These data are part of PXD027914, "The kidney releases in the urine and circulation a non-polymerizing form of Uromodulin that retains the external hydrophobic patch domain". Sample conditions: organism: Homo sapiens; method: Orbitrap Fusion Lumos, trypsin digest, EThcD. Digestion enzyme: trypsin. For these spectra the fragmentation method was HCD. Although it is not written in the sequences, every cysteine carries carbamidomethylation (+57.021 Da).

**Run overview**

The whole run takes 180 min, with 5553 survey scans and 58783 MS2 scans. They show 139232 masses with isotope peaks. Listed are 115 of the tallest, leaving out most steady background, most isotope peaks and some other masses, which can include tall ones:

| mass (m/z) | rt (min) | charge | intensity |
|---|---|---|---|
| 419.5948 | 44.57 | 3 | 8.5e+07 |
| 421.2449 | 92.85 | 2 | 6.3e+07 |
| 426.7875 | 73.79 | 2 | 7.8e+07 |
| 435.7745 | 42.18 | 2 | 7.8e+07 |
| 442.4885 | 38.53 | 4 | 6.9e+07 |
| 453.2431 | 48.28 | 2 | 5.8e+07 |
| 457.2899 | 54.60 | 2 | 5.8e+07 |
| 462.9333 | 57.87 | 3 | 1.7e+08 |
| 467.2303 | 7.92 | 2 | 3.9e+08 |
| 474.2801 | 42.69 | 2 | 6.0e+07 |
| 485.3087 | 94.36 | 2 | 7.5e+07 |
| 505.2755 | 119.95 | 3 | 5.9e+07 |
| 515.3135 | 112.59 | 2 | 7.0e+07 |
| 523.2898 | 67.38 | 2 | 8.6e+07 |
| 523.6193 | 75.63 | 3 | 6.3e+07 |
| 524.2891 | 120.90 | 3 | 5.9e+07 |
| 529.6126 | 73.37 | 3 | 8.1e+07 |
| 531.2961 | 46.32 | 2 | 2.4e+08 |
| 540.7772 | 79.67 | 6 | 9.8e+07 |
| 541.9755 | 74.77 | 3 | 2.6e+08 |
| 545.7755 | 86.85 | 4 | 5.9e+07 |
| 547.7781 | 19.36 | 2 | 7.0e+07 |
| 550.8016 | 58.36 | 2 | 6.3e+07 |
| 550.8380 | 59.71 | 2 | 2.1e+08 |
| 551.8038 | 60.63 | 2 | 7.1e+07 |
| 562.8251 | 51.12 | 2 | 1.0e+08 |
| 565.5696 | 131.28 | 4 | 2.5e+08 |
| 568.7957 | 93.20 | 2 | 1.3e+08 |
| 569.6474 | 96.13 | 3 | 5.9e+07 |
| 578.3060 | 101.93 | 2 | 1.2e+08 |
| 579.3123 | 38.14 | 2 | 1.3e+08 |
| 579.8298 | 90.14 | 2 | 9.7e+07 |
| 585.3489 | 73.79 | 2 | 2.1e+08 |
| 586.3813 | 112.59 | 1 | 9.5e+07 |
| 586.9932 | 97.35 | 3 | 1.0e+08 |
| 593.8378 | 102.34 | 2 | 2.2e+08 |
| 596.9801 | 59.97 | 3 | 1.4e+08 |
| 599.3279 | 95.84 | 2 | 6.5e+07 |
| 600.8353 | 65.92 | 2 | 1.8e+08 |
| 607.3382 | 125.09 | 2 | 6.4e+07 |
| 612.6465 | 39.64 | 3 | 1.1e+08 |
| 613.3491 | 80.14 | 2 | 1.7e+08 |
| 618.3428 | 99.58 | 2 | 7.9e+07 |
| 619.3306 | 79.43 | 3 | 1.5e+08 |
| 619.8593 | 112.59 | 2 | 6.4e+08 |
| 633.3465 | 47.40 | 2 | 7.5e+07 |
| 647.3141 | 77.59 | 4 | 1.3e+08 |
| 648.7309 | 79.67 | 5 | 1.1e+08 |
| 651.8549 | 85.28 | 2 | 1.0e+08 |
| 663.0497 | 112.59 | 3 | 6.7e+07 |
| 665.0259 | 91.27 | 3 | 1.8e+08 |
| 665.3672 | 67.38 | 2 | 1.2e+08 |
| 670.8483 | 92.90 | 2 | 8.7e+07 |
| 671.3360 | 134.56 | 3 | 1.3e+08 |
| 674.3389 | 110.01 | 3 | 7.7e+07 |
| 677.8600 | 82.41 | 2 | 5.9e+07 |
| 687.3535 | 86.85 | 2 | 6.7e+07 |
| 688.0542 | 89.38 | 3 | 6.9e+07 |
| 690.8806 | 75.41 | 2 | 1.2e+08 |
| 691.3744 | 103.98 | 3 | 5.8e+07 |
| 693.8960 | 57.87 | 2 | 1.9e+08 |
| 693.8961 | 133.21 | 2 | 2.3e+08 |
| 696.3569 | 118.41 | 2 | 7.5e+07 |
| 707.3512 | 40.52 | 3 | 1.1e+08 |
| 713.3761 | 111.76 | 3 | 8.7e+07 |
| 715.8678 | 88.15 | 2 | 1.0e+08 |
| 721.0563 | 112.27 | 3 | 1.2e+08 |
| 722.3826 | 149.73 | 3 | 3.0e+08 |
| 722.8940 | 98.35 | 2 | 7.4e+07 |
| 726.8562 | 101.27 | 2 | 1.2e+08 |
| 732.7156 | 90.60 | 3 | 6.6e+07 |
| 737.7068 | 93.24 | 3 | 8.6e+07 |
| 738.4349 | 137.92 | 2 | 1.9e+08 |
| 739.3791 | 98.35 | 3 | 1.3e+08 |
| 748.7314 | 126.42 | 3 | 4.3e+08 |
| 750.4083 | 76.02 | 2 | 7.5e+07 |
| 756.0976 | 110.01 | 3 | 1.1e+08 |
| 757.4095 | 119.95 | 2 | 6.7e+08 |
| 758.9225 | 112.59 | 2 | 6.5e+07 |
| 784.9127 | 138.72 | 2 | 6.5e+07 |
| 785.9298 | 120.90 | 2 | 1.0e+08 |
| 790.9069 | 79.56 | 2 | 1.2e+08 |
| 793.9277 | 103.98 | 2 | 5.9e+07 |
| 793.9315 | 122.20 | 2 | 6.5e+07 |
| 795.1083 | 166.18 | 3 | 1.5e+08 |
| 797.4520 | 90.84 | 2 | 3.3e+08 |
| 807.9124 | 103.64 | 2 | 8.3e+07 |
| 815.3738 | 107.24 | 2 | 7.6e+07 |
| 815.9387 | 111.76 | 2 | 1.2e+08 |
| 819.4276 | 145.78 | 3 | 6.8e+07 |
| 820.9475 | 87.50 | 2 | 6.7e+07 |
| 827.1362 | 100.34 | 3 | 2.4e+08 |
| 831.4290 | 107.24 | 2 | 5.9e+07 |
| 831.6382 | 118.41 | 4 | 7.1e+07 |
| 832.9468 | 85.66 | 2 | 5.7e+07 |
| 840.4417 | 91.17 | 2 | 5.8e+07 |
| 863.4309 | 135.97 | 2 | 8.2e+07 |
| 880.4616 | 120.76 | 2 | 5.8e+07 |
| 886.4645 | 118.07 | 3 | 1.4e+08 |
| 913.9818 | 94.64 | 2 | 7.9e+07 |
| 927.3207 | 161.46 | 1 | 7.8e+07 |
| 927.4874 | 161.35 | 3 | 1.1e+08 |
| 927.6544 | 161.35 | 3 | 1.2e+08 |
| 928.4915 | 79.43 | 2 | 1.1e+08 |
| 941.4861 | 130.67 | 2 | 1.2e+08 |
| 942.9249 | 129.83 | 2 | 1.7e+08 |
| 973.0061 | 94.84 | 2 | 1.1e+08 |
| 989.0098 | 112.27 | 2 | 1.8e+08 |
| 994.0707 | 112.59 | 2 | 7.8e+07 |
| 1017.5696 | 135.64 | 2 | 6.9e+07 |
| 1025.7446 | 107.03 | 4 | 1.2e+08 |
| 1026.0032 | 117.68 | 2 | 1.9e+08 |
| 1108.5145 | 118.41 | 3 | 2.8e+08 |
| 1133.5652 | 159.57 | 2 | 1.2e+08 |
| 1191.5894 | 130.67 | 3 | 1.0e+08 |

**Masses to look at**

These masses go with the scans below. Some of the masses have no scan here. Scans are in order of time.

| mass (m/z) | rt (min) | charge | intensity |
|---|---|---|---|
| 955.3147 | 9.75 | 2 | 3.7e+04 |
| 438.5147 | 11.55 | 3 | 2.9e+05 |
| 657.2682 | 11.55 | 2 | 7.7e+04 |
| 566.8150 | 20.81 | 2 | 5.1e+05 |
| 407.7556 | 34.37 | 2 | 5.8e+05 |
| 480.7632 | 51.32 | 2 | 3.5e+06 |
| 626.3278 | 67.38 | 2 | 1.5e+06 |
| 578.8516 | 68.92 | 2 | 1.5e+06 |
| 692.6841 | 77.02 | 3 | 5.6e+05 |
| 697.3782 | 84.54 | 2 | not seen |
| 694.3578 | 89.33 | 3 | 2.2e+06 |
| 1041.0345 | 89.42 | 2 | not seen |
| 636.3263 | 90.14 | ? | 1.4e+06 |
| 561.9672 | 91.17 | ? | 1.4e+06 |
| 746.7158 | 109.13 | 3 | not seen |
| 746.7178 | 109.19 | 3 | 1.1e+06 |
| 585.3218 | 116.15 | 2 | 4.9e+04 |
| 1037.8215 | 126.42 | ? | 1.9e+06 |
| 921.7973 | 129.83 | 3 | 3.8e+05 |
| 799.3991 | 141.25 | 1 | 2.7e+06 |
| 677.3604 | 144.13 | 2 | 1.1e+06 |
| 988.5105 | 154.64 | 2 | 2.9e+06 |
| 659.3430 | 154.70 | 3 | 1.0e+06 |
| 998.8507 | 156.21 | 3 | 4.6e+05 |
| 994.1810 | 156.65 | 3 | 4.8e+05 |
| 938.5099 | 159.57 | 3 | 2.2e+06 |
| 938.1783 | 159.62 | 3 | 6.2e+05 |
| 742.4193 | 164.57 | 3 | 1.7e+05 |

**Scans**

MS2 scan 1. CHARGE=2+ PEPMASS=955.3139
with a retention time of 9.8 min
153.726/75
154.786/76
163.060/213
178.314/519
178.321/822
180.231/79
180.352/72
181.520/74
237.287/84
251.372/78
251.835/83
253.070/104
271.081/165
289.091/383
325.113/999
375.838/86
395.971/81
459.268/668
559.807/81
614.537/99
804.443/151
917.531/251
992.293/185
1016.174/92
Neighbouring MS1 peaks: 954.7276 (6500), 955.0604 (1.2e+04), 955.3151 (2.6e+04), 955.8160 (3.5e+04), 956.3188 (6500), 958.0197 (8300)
Explained peaks: no assignments
Match: none found

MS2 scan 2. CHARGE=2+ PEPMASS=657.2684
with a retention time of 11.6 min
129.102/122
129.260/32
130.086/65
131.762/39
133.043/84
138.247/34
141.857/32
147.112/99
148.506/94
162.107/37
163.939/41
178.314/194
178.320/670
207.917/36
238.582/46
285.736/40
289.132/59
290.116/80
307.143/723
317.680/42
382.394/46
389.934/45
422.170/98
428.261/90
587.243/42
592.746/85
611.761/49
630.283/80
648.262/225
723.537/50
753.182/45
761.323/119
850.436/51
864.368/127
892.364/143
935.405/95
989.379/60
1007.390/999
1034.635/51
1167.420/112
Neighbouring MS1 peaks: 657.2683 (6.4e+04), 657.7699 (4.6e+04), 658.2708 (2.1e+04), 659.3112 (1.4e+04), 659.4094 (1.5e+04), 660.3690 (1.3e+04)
Explained peaks: y1-H2O (129.102), y1-NH3 (130.086), C(cam) immonium (133.043), y1 (147.112), y2-H2O (289.132), y2-NH3 (290.116), y2 (307.143), y3 (422.170), y10++ (592.746), b6 (630.283), prec-H2O++ (648.262), b7 (761.323), a8 (864.368), b8 (892.364), b9-H2O (989.379), b9 (1007.390), b10 (1167.420)
Match: ERTGEGMMDCK (confidence 99%)

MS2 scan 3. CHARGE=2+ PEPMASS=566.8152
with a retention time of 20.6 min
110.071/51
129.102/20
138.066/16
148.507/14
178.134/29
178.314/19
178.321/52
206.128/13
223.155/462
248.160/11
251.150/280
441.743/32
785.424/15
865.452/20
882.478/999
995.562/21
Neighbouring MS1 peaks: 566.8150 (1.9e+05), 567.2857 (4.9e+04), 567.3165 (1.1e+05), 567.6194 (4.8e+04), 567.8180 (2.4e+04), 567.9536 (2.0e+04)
Explained peaks: H immonium (110.071), a2 (223.155), b2 (251.150), y9++ (441.743), y8 (785.424), y9-NH3 (865.452), y9 (882.478), y10 (995.562)
Match: HIPGGVNSPVR (confidence 85%)

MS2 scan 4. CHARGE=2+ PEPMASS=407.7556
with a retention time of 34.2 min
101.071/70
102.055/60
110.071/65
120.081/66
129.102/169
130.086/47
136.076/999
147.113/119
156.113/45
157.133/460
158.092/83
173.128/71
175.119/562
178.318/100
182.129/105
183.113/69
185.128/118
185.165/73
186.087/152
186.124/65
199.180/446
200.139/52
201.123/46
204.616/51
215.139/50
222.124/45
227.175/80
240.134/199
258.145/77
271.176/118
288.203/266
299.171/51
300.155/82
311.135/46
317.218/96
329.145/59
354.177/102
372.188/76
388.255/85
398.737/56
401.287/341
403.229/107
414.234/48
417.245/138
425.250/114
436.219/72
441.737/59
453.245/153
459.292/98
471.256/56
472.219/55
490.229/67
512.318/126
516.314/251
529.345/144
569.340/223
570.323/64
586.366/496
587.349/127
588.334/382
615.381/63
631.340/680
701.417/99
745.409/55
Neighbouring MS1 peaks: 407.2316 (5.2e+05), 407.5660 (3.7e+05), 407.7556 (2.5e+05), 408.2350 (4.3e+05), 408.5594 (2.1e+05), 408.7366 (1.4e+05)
Explained peaks: E immonium (102.055), y1-H2O (129.102), y1-NH3 (130.086), y1 (147.113), a2 (199.180), b2 (227.175), y3 (317.218), y4 (388.255), y5 (459.292), y6-H2O (570.323), y6 (588.334), y7 (701.417)
Match: LIEAAGLK (confidence 45%) or IIEAAGLK (confidence 45%)
The I/L forms fit the peaks equally well.
Further peaks fit a co-eluting peptide: EKNVYGQILR, charge 3, m/z 407.23; its peaks: y1 (175.119), b2 (258.145), y2 (288.203), b3 (372.188), y3 (401.287), b4 (471.256), y4 (529.345), y5 (586.366)

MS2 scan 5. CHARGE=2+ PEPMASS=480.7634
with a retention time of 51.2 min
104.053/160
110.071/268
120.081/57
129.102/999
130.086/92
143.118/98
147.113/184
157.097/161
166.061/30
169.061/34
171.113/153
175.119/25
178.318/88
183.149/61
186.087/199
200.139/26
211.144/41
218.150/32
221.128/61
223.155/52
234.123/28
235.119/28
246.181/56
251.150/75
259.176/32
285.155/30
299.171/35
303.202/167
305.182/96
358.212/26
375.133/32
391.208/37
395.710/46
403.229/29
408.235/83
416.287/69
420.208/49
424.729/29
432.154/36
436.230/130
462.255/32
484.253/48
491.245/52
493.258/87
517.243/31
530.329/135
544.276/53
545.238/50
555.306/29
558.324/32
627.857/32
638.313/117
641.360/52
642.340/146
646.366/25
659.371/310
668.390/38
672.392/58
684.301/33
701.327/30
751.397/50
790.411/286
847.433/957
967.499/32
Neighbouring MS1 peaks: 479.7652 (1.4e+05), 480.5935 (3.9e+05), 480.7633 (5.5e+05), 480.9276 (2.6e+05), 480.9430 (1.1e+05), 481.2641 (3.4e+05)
Explained peaks: M immonium (104.053), y1-H2O (129.102), y1-NH3 (130.086), a2 (143.118), y1 (147.113), int. GV (157.097), b2 (171.113), y2 (246.181), int. NIG (285.155), y3 (303.202), int. MEN (375.133), y7++ (395.710), y4 (416.287), int. GMEN (432.154), a5 (517.243), y5 (530.329), b5 (545.238), y6-H2O (641.360), y6-NH3 (642.340), y6 (659.371), y7 (790.411), y8 (847.433)
Match: LGMENIGVK (confidence 99%)

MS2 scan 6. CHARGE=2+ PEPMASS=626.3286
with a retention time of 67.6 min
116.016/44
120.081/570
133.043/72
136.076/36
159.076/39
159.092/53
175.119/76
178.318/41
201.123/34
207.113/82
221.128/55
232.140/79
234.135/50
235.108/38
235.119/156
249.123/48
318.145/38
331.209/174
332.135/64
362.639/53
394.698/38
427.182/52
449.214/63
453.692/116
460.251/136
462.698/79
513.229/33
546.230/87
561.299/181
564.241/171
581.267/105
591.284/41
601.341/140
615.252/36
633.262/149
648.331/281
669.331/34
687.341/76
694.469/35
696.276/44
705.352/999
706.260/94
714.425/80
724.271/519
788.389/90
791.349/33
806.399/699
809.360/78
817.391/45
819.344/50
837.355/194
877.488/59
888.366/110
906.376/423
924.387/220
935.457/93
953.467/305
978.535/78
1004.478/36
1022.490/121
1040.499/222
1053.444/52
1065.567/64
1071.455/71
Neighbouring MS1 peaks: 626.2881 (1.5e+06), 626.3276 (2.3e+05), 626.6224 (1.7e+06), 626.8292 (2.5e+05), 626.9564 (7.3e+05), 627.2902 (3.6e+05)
Explained peaks: Y immonium (136.076), W immonium (159.092), y1 (175.119), y6 (601.341), y7 (714.425), y8 (877.488), y9 (978.535), y10 (1065.567)
Match: WSTYIGQGAIR (confidence 90%)

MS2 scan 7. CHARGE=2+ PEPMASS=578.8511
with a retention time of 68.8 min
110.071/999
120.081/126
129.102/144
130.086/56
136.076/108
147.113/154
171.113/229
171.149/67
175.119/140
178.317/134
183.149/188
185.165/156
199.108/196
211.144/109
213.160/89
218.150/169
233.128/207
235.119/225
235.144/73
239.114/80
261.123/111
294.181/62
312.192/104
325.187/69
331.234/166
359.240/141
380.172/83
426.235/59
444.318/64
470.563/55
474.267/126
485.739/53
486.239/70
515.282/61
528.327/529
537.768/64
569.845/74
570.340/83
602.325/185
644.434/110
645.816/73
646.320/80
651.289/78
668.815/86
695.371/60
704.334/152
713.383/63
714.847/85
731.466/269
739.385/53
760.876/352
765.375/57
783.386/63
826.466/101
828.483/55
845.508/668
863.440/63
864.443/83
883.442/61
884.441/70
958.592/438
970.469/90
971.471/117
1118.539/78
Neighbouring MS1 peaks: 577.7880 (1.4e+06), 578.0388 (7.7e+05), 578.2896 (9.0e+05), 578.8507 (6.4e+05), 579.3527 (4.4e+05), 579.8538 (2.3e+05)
Explained peaks: y1-H2O (129.102), y1-NH3 (130.086), y1 (147.113), a2 (171.113), int. PL-CO (183.149), b2 (199.108), int. PL (211.144), y2 (218.150), b3-H2O (294.181), b3 (312.192), int. PLN (325.187), y3 (331.234), b4 (426.235), y4 (444.318), y10++ (528.327), prec-H2O++ (569.845), prec-NH3++ (570.340), y6 (644.434), b7-H2O (695.371), b7 (713.383), y7 (731.466), b8 (826.466), y8-NH3 (828.483), y8 (845.508), y9 (958.592)
Match: TPLNSSLILAK (confidence 99%)
Further peaks fit a co-eluting peptide: HPYVGDLVHTAFSGSHQDAIR, charge 4, m/z 577.54; its peaks: y1 (175.119), b2 (235.119), y3 (359.240), y4 (474.267), y5 (602.325), y6 (739.385), y8 (883.442), y9 (970.469)

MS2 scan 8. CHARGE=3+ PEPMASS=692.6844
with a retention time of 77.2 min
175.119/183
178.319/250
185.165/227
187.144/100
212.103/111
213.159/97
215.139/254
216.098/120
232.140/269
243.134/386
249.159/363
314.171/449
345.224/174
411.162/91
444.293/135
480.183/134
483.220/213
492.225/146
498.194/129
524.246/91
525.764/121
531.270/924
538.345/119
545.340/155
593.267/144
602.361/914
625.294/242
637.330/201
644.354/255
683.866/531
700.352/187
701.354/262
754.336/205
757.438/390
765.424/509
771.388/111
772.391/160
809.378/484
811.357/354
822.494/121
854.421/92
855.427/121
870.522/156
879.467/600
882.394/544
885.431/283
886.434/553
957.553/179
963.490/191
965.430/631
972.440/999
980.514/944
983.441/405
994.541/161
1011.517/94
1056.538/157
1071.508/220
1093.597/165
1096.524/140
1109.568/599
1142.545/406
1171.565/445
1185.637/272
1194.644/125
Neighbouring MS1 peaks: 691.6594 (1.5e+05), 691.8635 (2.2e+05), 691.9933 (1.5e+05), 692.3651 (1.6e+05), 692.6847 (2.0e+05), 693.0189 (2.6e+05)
Explained peaks: y1 (175.119), y2 (232.140), y3 (345.224), y4 (444.293), b10-H2O++ (483.220), b10++ (492.225), y5 (545.340), y6 (602.361), b6 (625.294), b7 (754.336), y7 (765.424), b8 (811.357), y8 (879.467), b9 (882.394), y9-NH3 (963.490), b10-H2O (965.430), y9 (980.514), b10 (983.441), y10 (1093.597), b11 (1096.524), y11 (1194.644)
Match: HGITTDEGATLTNYGTVIGR (confidence 99%)
Further peaks fit a co-eluting peptide: LEAVYGDLGEYR, charge 2, m/z 692.84; its peaks: b2 (243.134), b3 (314.171), y4 (524.246), y5 (637.330), y7 (809.378), y8 (972.440), y9 (1071.508), y10 (1142.545)

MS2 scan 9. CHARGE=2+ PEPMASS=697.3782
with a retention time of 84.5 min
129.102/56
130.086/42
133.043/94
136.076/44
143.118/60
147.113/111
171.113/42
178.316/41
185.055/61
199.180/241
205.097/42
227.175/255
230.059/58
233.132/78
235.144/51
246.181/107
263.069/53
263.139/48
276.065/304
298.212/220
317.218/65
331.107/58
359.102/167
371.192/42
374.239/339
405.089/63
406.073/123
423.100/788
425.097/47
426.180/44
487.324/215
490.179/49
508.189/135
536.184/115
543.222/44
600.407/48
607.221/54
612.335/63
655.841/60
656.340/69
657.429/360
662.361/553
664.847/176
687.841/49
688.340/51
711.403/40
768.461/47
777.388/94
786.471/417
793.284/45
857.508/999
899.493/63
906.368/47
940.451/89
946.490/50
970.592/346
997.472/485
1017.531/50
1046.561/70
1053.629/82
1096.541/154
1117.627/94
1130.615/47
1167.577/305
Explained peaks: Y immonium (136.076), a2 (199.180), b2 (227.175), b3 (298.212), y6 (662.361), y7 (777.388), y8 (940.451), y9 (997.472), y10 (1096.541), y11 (1167.577)
Match: LIAVGYDPVYGAR (confidence 99%)

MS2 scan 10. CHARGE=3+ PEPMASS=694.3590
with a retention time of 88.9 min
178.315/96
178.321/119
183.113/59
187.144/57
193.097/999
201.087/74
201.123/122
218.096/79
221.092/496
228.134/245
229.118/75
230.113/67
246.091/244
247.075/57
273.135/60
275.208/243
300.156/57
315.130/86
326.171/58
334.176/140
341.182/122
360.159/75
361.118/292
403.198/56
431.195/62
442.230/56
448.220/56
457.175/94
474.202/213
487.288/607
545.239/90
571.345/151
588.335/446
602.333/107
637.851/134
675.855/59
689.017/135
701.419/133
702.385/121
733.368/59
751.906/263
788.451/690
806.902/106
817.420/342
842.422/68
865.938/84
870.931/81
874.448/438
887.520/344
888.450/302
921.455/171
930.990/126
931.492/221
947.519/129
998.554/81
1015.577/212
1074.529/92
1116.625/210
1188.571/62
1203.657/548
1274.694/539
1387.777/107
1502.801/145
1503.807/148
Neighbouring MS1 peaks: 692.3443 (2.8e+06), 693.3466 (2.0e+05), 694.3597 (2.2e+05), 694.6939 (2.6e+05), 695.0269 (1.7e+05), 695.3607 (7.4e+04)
Explained peaks: int. SI-H2O (183.113), a2 (193.097), int. SI (201.123), int. NM-CO (218.096), b2 (221.092), int. IN (228.134), int. DI (229.118), int. TQ (230.113), int. NM (246.091), int. MD (247.075), y2 (275.208), int. DIA (300.156), b3 (334.176), int. PDK (341.182), int. MDI (360.159), int. NMD (361.118), b4-NH3 (431.195), int. TPDK (442.230), b4 (448.220), int. INMD (474.202), y4 (487.288), y5 (588.335), y11++ (602.333), y12++ (637.851), y6 (701.419), y14++ (751.906), y7 (788.451), y15++ (817.420), y16-NH3++ (865.938), y16++ (874.448), y8 (887.520), y17++ (930.990), y17++ isotope (931.492), y9-NH3 (998.554), y9 (1015.577), y10 (1116.625), y11 (1203.657), y12 (1274.694), y13 (1387.777), y14 (1502.801), y14 isotope (1503.807)
Match: GYINMDIASTQVSITPDKK (confidence 99%)
Further peaks fit a co-eluting peptide: AENWADMPIDVK, charge 2, m/z 694.83; its peaks: b2 (201.087), b3 (315.130), y5 (571.345), y6 (702.385), y8 (888.450), y9 (1074.529), y10 (1188.571)

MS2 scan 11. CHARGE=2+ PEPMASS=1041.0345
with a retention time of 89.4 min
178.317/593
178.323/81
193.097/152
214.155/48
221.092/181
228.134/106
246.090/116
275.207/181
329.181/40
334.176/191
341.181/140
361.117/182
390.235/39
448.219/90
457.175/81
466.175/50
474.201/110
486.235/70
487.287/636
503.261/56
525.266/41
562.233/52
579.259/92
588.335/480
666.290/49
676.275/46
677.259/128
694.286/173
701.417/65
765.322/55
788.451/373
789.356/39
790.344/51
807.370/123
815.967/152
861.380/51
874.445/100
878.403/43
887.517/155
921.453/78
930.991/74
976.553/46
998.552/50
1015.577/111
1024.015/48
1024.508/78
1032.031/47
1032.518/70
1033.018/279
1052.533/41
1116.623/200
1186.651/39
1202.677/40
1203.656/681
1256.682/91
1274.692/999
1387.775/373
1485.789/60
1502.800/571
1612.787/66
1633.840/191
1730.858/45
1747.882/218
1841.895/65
The same neutral mass as scan 10, at another charge and at about the same time. The peaks in common include that scan's y9, y10, y11, y12, y13, y14, y16++ and y17++.
Explained peaks: a2 (193.097), b2 (221.092), int. IN (228.134), int. NM (246.090), y2 (275.207), int. TQV (329.181), b3 (334.176), int. PDK (341.181), int. NMD (361.117), y3 (390.235), b4 (448.219), int. INMD (474.201), y4 (487.287), b5-NH3 (562.233), b5 (579.259), y5 (588.335), a6 (666.290), b6-H2O (676.275), b6-NH3 (677.259), b6 (694.286), y6 (701.417), y7 (788.451), b7-H2O (789.356), b7-NH3 (790.344), b7 (807.370), b8-NH3 (861.380), y16++ (874.445), b8 (878.403), y8 (887.517), y17++ (930.991), y9-NH3 (998.552), y9 (1015.577), prec-H2O++ (1032.031), prec-NH3++ (1032.518), y10 (1116.623), y11 (1203.656), y12-H2O (1256.682), y12 (1274.692), y13 (1387.775), y14-NH3 (1485.789), y14 (1502.800), y15 (1633.840), y16-NH3 (1730.858), y16 (1747.882)
Match: GYINMDIASTQVSITPDKK (confidence 99%)

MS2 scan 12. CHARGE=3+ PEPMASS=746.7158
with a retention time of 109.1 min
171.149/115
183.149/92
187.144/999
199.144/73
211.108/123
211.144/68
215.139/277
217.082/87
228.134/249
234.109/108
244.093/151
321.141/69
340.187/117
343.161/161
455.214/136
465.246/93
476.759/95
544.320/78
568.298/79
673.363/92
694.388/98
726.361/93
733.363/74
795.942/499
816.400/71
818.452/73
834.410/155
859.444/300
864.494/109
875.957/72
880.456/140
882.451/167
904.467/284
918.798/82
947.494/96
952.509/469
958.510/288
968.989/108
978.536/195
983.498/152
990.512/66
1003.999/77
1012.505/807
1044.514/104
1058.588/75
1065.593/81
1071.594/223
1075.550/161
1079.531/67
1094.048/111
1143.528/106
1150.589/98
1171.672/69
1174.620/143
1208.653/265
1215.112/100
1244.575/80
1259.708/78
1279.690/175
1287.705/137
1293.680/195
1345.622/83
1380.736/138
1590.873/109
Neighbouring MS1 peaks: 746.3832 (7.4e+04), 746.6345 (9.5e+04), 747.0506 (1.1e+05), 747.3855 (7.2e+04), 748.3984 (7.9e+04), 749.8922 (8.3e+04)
Explained peaks: int. PL-CO (183.149), a2 (187.144), int. PL (211.144), b2 (215.139), int. SE (217.082), y4 (544.320), y5 (673.363), y13++ (795.942), y6 (859.444), y14++ (875.957), y15++ (904.467), y7 (958.510), y16++ (968.989), y17-NH3++ (1003.999), y17++ (1012.505), y8 (1071.594), y9 (1208.653), y10 (1279.690), y11 (1380.736), y13 (1590.873)
Match: TLSEGCPLTAHLVWEQLQR (confidence 75%) or TLSEGCPLTAHLVWEQIQR (confidence 25%)
The I/L forms fit the peaks equally well.
Further peaks fit a co-eluting peptide: VQDPLEIVGLRDTTVTTCTGVEM(ox)FRK, charge 4, m/z 746.13; its peaks: b2 (228.134), b3 (343.161), y5 (726.361), y7 (882.451), y8 (983.498), y9 (1143.528), y10 (1244.575), y11 (1345.622)

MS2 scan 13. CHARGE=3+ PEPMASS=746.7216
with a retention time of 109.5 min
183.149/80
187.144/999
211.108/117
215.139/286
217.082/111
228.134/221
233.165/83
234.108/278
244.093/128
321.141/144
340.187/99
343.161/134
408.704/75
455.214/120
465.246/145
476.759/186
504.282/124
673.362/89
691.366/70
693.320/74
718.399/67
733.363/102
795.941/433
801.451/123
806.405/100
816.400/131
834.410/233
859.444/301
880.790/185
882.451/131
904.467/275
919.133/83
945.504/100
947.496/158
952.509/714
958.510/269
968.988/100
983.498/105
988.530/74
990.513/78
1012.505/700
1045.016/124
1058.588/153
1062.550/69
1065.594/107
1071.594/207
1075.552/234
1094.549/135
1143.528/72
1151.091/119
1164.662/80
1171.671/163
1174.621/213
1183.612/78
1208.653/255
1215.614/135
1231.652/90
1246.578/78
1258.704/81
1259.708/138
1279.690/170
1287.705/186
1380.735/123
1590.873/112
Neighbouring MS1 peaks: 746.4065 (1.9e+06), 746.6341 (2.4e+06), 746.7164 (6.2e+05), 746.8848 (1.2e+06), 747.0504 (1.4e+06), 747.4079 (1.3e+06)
Explained peaks: a2 (187.144), b2 (215.139), y5 (673.362), y13++ (795.941), y6 (859.444), y15++ (904.467), y7 (958.510), y16++ (968.988), y17++ (1012.505), y8 (1071.594), y9 (1208.653), y10 (1279.690), y11 (1380.735), y13 (1590.873)
Match: TLSEGCPLTAHLVWEQLQR (confidence 45%) or TLSEGCPLTAHLVWEQIQR (confidence 45%)
The I/L forms fit the peaks equally well.

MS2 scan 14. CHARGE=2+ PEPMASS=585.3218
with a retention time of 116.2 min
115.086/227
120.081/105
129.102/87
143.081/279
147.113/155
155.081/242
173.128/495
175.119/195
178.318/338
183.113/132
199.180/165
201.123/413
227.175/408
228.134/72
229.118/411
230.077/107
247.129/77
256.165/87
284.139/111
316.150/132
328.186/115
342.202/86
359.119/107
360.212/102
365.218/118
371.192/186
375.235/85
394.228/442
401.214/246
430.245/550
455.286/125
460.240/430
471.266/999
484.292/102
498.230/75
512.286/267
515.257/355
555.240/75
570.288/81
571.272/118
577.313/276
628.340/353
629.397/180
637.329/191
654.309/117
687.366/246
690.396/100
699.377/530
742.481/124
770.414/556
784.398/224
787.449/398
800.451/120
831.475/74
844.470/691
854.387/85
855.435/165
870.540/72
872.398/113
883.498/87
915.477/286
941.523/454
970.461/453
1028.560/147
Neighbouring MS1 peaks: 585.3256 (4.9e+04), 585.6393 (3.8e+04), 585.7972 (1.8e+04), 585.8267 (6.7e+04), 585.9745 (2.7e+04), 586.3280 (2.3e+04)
Explained peaks: F immonium (120.081), y1-H2O (129.102), y1 (147.113), a2 (201.123), b2 (229.118), int. PGPL (365.218), y6++ (394.228), y3 (430.245), y8++ (471.266), int. PGPLF (512.286), y4 (577.313), y5 (690.396), y6 (787.449), y7 (844.470), y8 (941.523)
Match: LDPGPLFPWK (confidence 99%)
Further peaks fit a co-eluting peptide: NDELTVAEIAALNPER, charge 3, m/z 585.64; its peaks: y1 (175.119), b2 (230.077), b3 (359.119), y3 (401.214), y4 (515.257), y5 (628.340), y6 (699.377), y7 (770.414), b8 (872.398), y8 (883.498)

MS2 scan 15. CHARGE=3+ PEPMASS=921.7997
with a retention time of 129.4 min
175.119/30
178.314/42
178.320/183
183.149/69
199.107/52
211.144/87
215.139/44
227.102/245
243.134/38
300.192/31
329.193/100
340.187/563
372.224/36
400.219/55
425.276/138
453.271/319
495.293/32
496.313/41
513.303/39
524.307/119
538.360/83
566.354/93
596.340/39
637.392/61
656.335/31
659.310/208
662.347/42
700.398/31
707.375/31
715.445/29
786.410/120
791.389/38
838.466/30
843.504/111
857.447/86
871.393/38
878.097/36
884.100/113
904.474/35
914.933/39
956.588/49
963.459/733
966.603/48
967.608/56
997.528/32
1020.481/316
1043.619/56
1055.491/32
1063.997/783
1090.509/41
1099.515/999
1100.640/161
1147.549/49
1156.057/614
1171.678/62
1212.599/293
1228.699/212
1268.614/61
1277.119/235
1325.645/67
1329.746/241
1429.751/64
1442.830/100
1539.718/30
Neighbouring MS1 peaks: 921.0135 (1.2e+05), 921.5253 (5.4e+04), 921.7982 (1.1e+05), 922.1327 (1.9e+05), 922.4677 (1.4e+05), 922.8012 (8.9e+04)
Explained peaks: y1 (175.119), a2 (183.149), int. PE-CO (199.107), b2 (211.144), int. EL-CO (215.139), int. PE (227.102), int. EL (243.134), y3 (329.193), b3 (340.187), a4 (425.276), b4 (453.271), int. PELLA (524.307), a5 (538.360), b5 (566.354), b6 (637.392), y6 (659.310), b8 (838.466), y8 (871.393), y24+++ (884.100), y16++ (914.933), y17++ (963.459), y18++ (1020.481), y19-NH3++ (1055.491), y19++ (1063.997), y20-H2O++ (1090.509), y20++ (1099.515), y21-NH3++ (1147.549), y21++ (1156.057), y22++ (1212.599), y23-NH3++ (1268.614), y23++ (1277.119), y24++ (1325.645)
Match: IPELLASNPSYVFFSARPDSNEGPR (confidence 99%)

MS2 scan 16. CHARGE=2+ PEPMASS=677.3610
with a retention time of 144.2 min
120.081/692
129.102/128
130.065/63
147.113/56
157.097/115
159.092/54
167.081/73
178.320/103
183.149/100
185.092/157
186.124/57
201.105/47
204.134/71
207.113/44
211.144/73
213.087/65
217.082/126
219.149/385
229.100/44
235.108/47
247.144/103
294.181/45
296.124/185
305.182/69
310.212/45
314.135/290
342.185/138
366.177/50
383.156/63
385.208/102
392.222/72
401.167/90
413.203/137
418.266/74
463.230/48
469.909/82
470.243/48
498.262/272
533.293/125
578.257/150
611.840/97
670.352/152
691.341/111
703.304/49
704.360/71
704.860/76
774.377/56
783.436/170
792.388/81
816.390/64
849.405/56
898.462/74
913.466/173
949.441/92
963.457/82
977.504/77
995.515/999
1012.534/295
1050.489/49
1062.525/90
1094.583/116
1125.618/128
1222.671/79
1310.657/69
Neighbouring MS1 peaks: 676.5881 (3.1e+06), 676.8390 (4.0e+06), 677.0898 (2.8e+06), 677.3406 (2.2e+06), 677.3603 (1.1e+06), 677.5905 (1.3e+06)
Explained peaks: F immonium (120.081), y1-H2O (129.102), y1 (147.113), a2 (201.105), b2 (229.100), y2 (294.181), int. PIV (310.212), b3 (342.185), y8-NH3++ (498.262), y10++ (611.840), y7 (913.466), y8-NH3 (995.515), y8 (1012.534), y9 (1125.618), y10 (1222.671)
Match: MPIVEFTELFK (confidence 99%)
Further peaks fit a co-eluting peptide: VFDDGKWTLFSPSEVPDLHDLTGK, charge 4, m/z 676.59; its peaks: y2 (204.134), b2 (247.144), y3 (305.182), y4 (418.266), y5 (533.293), y6 (670.352), y7 (783.436), y8 (898.462), b8 (949.441), b9 (1062.525), y10 (1094.583), y12 (1310.657)

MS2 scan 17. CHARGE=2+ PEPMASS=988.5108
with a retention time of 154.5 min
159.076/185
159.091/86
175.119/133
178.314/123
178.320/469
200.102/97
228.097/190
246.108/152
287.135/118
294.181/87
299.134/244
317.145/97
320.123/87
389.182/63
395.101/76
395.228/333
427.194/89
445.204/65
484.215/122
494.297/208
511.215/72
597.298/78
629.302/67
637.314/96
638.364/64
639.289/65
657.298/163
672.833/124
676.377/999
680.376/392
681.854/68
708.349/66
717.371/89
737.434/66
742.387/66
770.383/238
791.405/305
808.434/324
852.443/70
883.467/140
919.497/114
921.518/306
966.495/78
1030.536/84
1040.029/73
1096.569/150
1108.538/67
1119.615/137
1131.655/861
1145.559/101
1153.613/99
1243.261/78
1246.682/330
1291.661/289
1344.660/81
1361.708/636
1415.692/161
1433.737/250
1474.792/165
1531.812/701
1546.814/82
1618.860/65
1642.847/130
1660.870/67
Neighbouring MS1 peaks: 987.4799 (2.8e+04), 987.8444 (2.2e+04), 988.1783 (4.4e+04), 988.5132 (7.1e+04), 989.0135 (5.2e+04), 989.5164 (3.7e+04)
Explained peaks: b2 (159.076), W immonium (159.091), int. AQ (200.102), b3-H2O (228.097), b3 (246.108), int. SAQ (287.135), y2 (294.181), b4-H2O (299.134), b4 (317.145), y3 (395.228), b5-H2O (427.194), b5 (445.204), b6-H2O (484.215), y4 (494.297), b7-H2O (597.298), int. PILQW (638.364), y5 (680.376), int. PILQWV (737.434), y6-NH3 (791.405), y6 (808.434), y7 (921.518), y9 (1131.655), y10 (1246.682), y11 (1361.708), y12 (1474.792), y13 (1531.812), y14-NH3 (1642.847)
Match: SASAQGLDDPILQWVTFK (confidence 99%)

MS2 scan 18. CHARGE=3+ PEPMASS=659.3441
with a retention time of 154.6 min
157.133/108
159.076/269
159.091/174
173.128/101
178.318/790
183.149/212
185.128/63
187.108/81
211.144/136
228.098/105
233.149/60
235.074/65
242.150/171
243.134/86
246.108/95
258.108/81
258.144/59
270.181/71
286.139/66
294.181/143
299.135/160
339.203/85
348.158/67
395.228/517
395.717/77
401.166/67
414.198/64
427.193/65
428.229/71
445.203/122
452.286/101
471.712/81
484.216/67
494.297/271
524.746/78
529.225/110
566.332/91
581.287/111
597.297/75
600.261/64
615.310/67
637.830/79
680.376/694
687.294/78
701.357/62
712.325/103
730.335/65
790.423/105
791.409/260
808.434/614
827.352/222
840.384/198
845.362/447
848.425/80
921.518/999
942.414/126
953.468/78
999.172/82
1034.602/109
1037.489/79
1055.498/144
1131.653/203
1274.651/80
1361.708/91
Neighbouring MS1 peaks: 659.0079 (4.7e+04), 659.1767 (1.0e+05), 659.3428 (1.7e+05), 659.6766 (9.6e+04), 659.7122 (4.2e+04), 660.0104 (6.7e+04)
The same neutral mass as scan 17, in a different charge state and at about the same time. The peaks in common include scan 17's y2, y3, y4, y5, y6, y7, y9 and y11.
Explained peaks: b2 (159.076), W immonium (159.091), int. PI-CO (183.149), int. PI (211.144), b3-H2O (228.098), int. LQ (242.150), b3 (246.108), int. GLD (286.139), y2 (294.181), b4-H2O (299.135), y3 (395.228), y6-H2O++ (395.717), int. GLDD (401.166), int. QGLD (414.198), b5-H2O (427.193), int. LQW (428.229), b5 (445.203), int. PILQ (452.286), b6-H2O (484.216), y4 (494.297), y9++ (566.332), b7-H2O (597.297), b7 (615.310), y5 (680.376), b8-H2O (712.325), b8 (730.335), y6-H2O (790.423), y6-NH3 (791.409), y6 (808.434), b9-H2O (827.352), b9 (845.362), y7 (921.518), b10 (942.414), y8 (1034.602), b11-H2O (1037.489), b11 (1055.498), y9 (1131.653), y11 (1361.708)
Match: SASAQGLDDPILQWVTFK (confidence 99%)

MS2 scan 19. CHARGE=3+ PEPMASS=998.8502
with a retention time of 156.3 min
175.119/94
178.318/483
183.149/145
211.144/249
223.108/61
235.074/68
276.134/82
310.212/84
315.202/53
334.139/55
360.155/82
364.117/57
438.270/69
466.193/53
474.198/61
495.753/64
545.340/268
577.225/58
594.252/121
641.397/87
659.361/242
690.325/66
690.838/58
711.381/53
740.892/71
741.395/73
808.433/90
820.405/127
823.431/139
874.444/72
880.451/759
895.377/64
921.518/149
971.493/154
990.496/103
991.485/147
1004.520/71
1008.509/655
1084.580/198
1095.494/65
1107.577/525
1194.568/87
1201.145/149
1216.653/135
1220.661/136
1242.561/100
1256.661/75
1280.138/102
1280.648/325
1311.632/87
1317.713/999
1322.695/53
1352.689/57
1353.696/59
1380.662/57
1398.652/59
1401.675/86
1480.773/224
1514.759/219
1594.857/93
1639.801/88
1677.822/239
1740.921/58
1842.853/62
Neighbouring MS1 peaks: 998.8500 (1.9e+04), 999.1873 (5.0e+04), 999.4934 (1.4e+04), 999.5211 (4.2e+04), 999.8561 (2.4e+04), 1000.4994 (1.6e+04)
Explained peaks: y1 (175.119), int. PI-CO (183.149), int. PI (211.144), int. PLV (310.212), b3-H2O (334.139), int. PLVQ (438.270), b4 (466.193), y9-H2O++ (495.753), y5 (545.340), b5-NH3 (577.225), b5 (594.252), y12++ (659.361), y13++ (740.892), y13++ isotope (741.395), y7 (823.431), y8 (880.451), y9-H2O (990.496), y9-NH3 (991.485), y9 (1008.509), y10 (1107.577), y21++ (1201.145), y11 (1220.661), y22-NH3++ (1256.661), y12 (1317.713), b12 (1401.675), y13 (1480.773), b13 (1514.759), b14 (1677.822), y15 (1740.921)
Match: YTSNQPIAIHEFLYPLVQGYDSVALR (confidence 50%) or YSTNQPIAIHEFLYPLVQGYDSVALR (confidence 40%)
More than one peptide fits the precursor and some of the fragments.

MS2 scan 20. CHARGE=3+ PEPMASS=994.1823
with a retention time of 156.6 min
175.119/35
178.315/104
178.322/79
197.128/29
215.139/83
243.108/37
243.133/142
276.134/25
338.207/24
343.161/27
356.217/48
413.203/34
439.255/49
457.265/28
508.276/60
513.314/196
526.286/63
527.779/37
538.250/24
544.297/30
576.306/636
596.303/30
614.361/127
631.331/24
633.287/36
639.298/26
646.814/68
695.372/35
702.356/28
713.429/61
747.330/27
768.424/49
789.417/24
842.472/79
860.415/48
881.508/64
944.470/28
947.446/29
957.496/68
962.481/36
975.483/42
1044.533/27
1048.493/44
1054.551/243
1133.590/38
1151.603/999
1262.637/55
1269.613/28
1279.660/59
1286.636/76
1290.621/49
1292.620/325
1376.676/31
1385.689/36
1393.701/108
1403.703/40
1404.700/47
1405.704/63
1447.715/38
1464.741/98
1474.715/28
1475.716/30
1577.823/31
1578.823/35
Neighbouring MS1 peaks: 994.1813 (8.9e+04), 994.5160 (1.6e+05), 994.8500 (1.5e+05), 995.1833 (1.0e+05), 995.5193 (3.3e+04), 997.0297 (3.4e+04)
Explained peaks: no assignments
Match: no peptide assigned

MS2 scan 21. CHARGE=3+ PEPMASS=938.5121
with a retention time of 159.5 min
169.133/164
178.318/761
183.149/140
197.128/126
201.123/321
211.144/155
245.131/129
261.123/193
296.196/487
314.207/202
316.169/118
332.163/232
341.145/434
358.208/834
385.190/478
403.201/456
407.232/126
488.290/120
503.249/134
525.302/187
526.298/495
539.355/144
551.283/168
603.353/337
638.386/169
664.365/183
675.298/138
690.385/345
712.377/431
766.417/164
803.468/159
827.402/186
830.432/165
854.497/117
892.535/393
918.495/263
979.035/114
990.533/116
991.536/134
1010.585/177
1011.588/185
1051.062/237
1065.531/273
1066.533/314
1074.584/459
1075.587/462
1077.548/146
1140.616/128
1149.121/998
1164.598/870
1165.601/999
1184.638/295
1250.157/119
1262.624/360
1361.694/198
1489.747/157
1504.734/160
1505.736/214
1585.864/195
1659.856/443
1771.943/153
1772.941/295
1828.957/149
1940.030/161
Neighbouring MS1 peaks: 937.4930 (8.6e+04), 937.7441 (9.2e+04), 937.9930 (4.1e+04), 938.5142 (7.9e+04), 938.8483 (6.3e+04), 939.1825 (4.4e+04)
Explained peaks: b2 (201.123), b3-H2O (296.196), b3 (314.207), int. IMA (316.169), int. SIM (332.163), y4 (358.208), int. SIMA (403.201), int. PVGSAL (525.302), y6 (526.298), y7 (712.377), y8 (827.402), y16++ (830.432), y19++ (979.035), y10 (1077.548), y23-NH3++ (1140.616), y23++ (1149.121), y24++ (1184.638), y25++ (1250.157), y12 (1262.624), y13 (1361.694), y14 (1489.747), y16 (1659.856), y17 (1772.941), y19-NH3 (1940.030)
Match: ISIMAPVGSALLGLQVGQHIDWPAPGGK at M+1 (confidence 99%)

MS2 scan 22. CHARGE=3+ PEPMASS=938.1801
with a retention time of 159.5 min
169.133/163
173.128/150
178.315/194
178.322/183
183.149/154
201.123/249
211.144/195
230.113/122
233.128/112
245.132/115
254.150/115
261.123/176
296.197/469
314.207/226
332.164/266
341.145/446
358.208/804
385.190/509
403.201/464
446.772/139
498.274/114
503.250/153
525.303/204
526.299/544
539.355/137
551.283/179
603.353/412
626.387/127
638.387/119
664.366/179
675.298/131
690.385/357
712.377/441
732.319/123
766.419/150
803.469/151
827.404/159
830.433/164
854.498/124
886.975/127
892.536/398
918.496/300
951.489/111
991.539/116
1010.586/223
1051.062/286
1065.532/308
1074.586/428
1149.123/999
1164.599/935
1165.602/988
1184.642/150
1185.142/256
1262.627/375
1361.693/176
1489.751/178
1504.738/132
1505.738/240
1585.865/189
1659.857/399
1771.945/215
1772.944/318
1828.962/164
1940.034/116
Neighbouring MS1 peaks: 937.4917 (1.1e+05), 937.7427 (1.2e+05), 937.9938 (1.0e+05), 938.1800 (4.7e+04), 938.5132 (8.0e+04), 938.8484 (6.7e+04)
Explained peaks: a2 (173.128), b2 (201.123), int. PVG (254.150), b3-H2O (296.197), b3 (314.207), int. SIM (332.164), y4 (358.208), int. SIMA (403.201), b5-H2O (498.274), int. PVGSAL (525.303), y6 (526.299), y7 (712.377), y8 (827.404), y16++ (830.433), y17++ (886.975), y23++ (1149.123), y24++ (1184.642), y24++ isotope (1185.142), y12 (1262.627), y13 (1361.693), y14 (1489.751), y16 (1659.857), y17 (1772.944), y19-NH3 (1940.034)
Match: ISIMAPVGSALLGLQVGQHIDWPAPGGK (confidence 90%)
Further peaks fit a co-eluting peptide: ITVNADHSLNVPDQPIIPYIEGDGIGVDISPVM(ox)IK, charge 4, m/z 937.24; its peaks: y5 (603.353), y6 (690.385), y7 (803.469), y8 (918.496), b9 (951.489), b10 (1065.532), y10 (1074.586), b11 (1164.599), b14 (1504.738)

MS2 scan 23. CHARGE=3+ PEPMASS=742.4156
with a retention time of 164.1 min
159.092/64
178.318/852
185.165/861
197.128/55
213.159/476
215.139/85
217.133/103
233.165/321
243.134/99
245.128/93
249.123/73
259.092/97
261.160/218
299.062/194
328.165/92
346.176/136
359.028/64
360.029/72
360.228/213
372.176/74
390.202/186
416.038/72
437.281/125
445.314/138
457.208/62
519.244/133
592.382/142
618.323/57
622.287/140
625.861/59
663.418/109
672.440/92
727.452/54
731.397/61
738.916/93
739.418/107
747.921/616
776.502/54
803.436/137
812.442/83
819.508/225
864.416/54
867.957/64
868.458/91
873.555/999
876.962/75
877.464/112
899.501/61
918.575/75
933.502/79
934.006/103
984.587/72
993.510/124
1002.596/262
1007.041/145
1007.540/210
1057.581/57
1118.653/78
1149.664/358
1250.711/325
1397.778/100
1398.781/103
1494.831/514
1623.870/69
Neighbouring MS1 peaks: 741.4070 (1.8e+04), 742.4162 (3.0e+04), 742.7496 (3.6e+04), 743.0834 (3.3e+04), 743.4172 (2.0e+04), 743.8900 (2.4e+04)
Explained peaks: a2 (185.165), b2 (213.159), int. LE-CO (215.139), int. PF-CO (217.133), int. FL-CO (233.165), int. LE (243.134), int. PF (245.128), int. FT (249.123), int. EE (259.092), int. FL (261.160), int. PFT-H2O (328.165), int. PFT (346.176), b3 (360.228), int. LEE (372.176), int. FLE (390.202), y8++ (437.281), y4 (445.314), int. FLEE (519.244), y5 (592.382), int. PFTFE (622.287), y11++ (625.861), y6 (663.418), b6 (731.397), y13-H2O++ (738.916), y13-H2O++ isotope (739.418), y13++ (747.921), y7 (776.502), y14-H2O++ (803.436), y14++ (812.442), y15-H2O++ (867.957), y15-H2O++ isotope (868.458), y8 (873.555), y15++ (876.962), y15++ isotope (877.464), y16++ (933.502), y16++ isotope (934.006), y9-H2O (984.587), y9 (1002.596), y17++ (1007.041), y17++ isotope (1007.540), y10 (1149.664), y11 (1250.711), y12 (1397.778), y12 isotope (1398.781), y13 (1494.831), y14 (1623.870)
Match: LVFLEEPFTFEPLAFGLKK (confidence 99%)

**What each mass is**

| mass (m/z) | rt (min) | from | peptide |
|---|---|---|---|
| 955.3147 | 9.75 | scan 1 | unknown |
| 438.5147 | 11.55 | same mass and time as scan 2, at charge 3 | ERTGEGMMDCK |
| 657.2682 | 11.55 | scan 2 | ERTGEGMMDCK |
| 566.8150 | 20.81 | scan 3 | HIPGGVNSPVR |
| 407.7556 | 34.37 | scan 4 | LIEAAGLK (I or L uncertain) |
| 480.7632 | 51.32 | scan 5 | LGMENIGVK |
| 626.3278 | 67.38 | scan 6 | WSTYIGQGAIR |
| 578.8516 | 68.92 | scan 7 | TPLNSSLILAK |
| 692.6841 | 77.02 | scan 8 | HGITTDEGATLTNYGTVIGR |
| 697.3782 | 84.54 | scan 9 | LIAVGYDPVYGAR |
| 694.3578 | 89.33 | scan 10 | GYINMDIASTQVSITPDKK |
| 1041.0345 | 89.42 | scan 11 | GYINMDIASTQVSITPDKK |
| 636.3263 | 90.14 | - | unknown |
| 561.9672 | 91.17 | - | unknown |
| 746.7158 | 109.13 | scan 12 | TLSEGCPLTAHLVWEQLQR (I or L uncertain) |
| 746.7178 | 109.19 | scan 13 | TLSEGCPLTAHLVWEQLQR (I or L uncertain) |
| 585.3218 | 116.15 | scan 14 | LDPGPLFPWK |
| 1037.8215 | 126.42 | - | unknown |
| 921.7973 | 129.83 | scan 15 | IPELLASNPSYVFFSARPDSNEGPR |
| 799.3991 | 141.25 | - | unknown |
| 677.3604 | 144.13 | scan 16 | MPIVEFTELFK |
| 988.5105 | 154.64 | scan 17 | SASAQGLDDPILQWVTFK |
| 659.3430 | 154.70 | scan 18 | SASAQGLDDPILQWVTFK |
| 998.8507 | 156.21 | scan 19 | YTSNQPIAIHEFLYPLVQGYDSVALR (uncertain) |
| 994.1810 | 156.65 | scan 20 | unknown |
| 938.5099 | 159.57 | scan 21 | ISIMAPVGSALLGLQVGQHIDWPAPGGK at M+1 |
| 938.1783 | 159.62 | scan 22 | ISIMAPVGSALLGLQVGQHIDWPAPGGK |
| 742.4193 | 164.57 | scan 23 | LVFLEEPFTFEPLAFGLKK |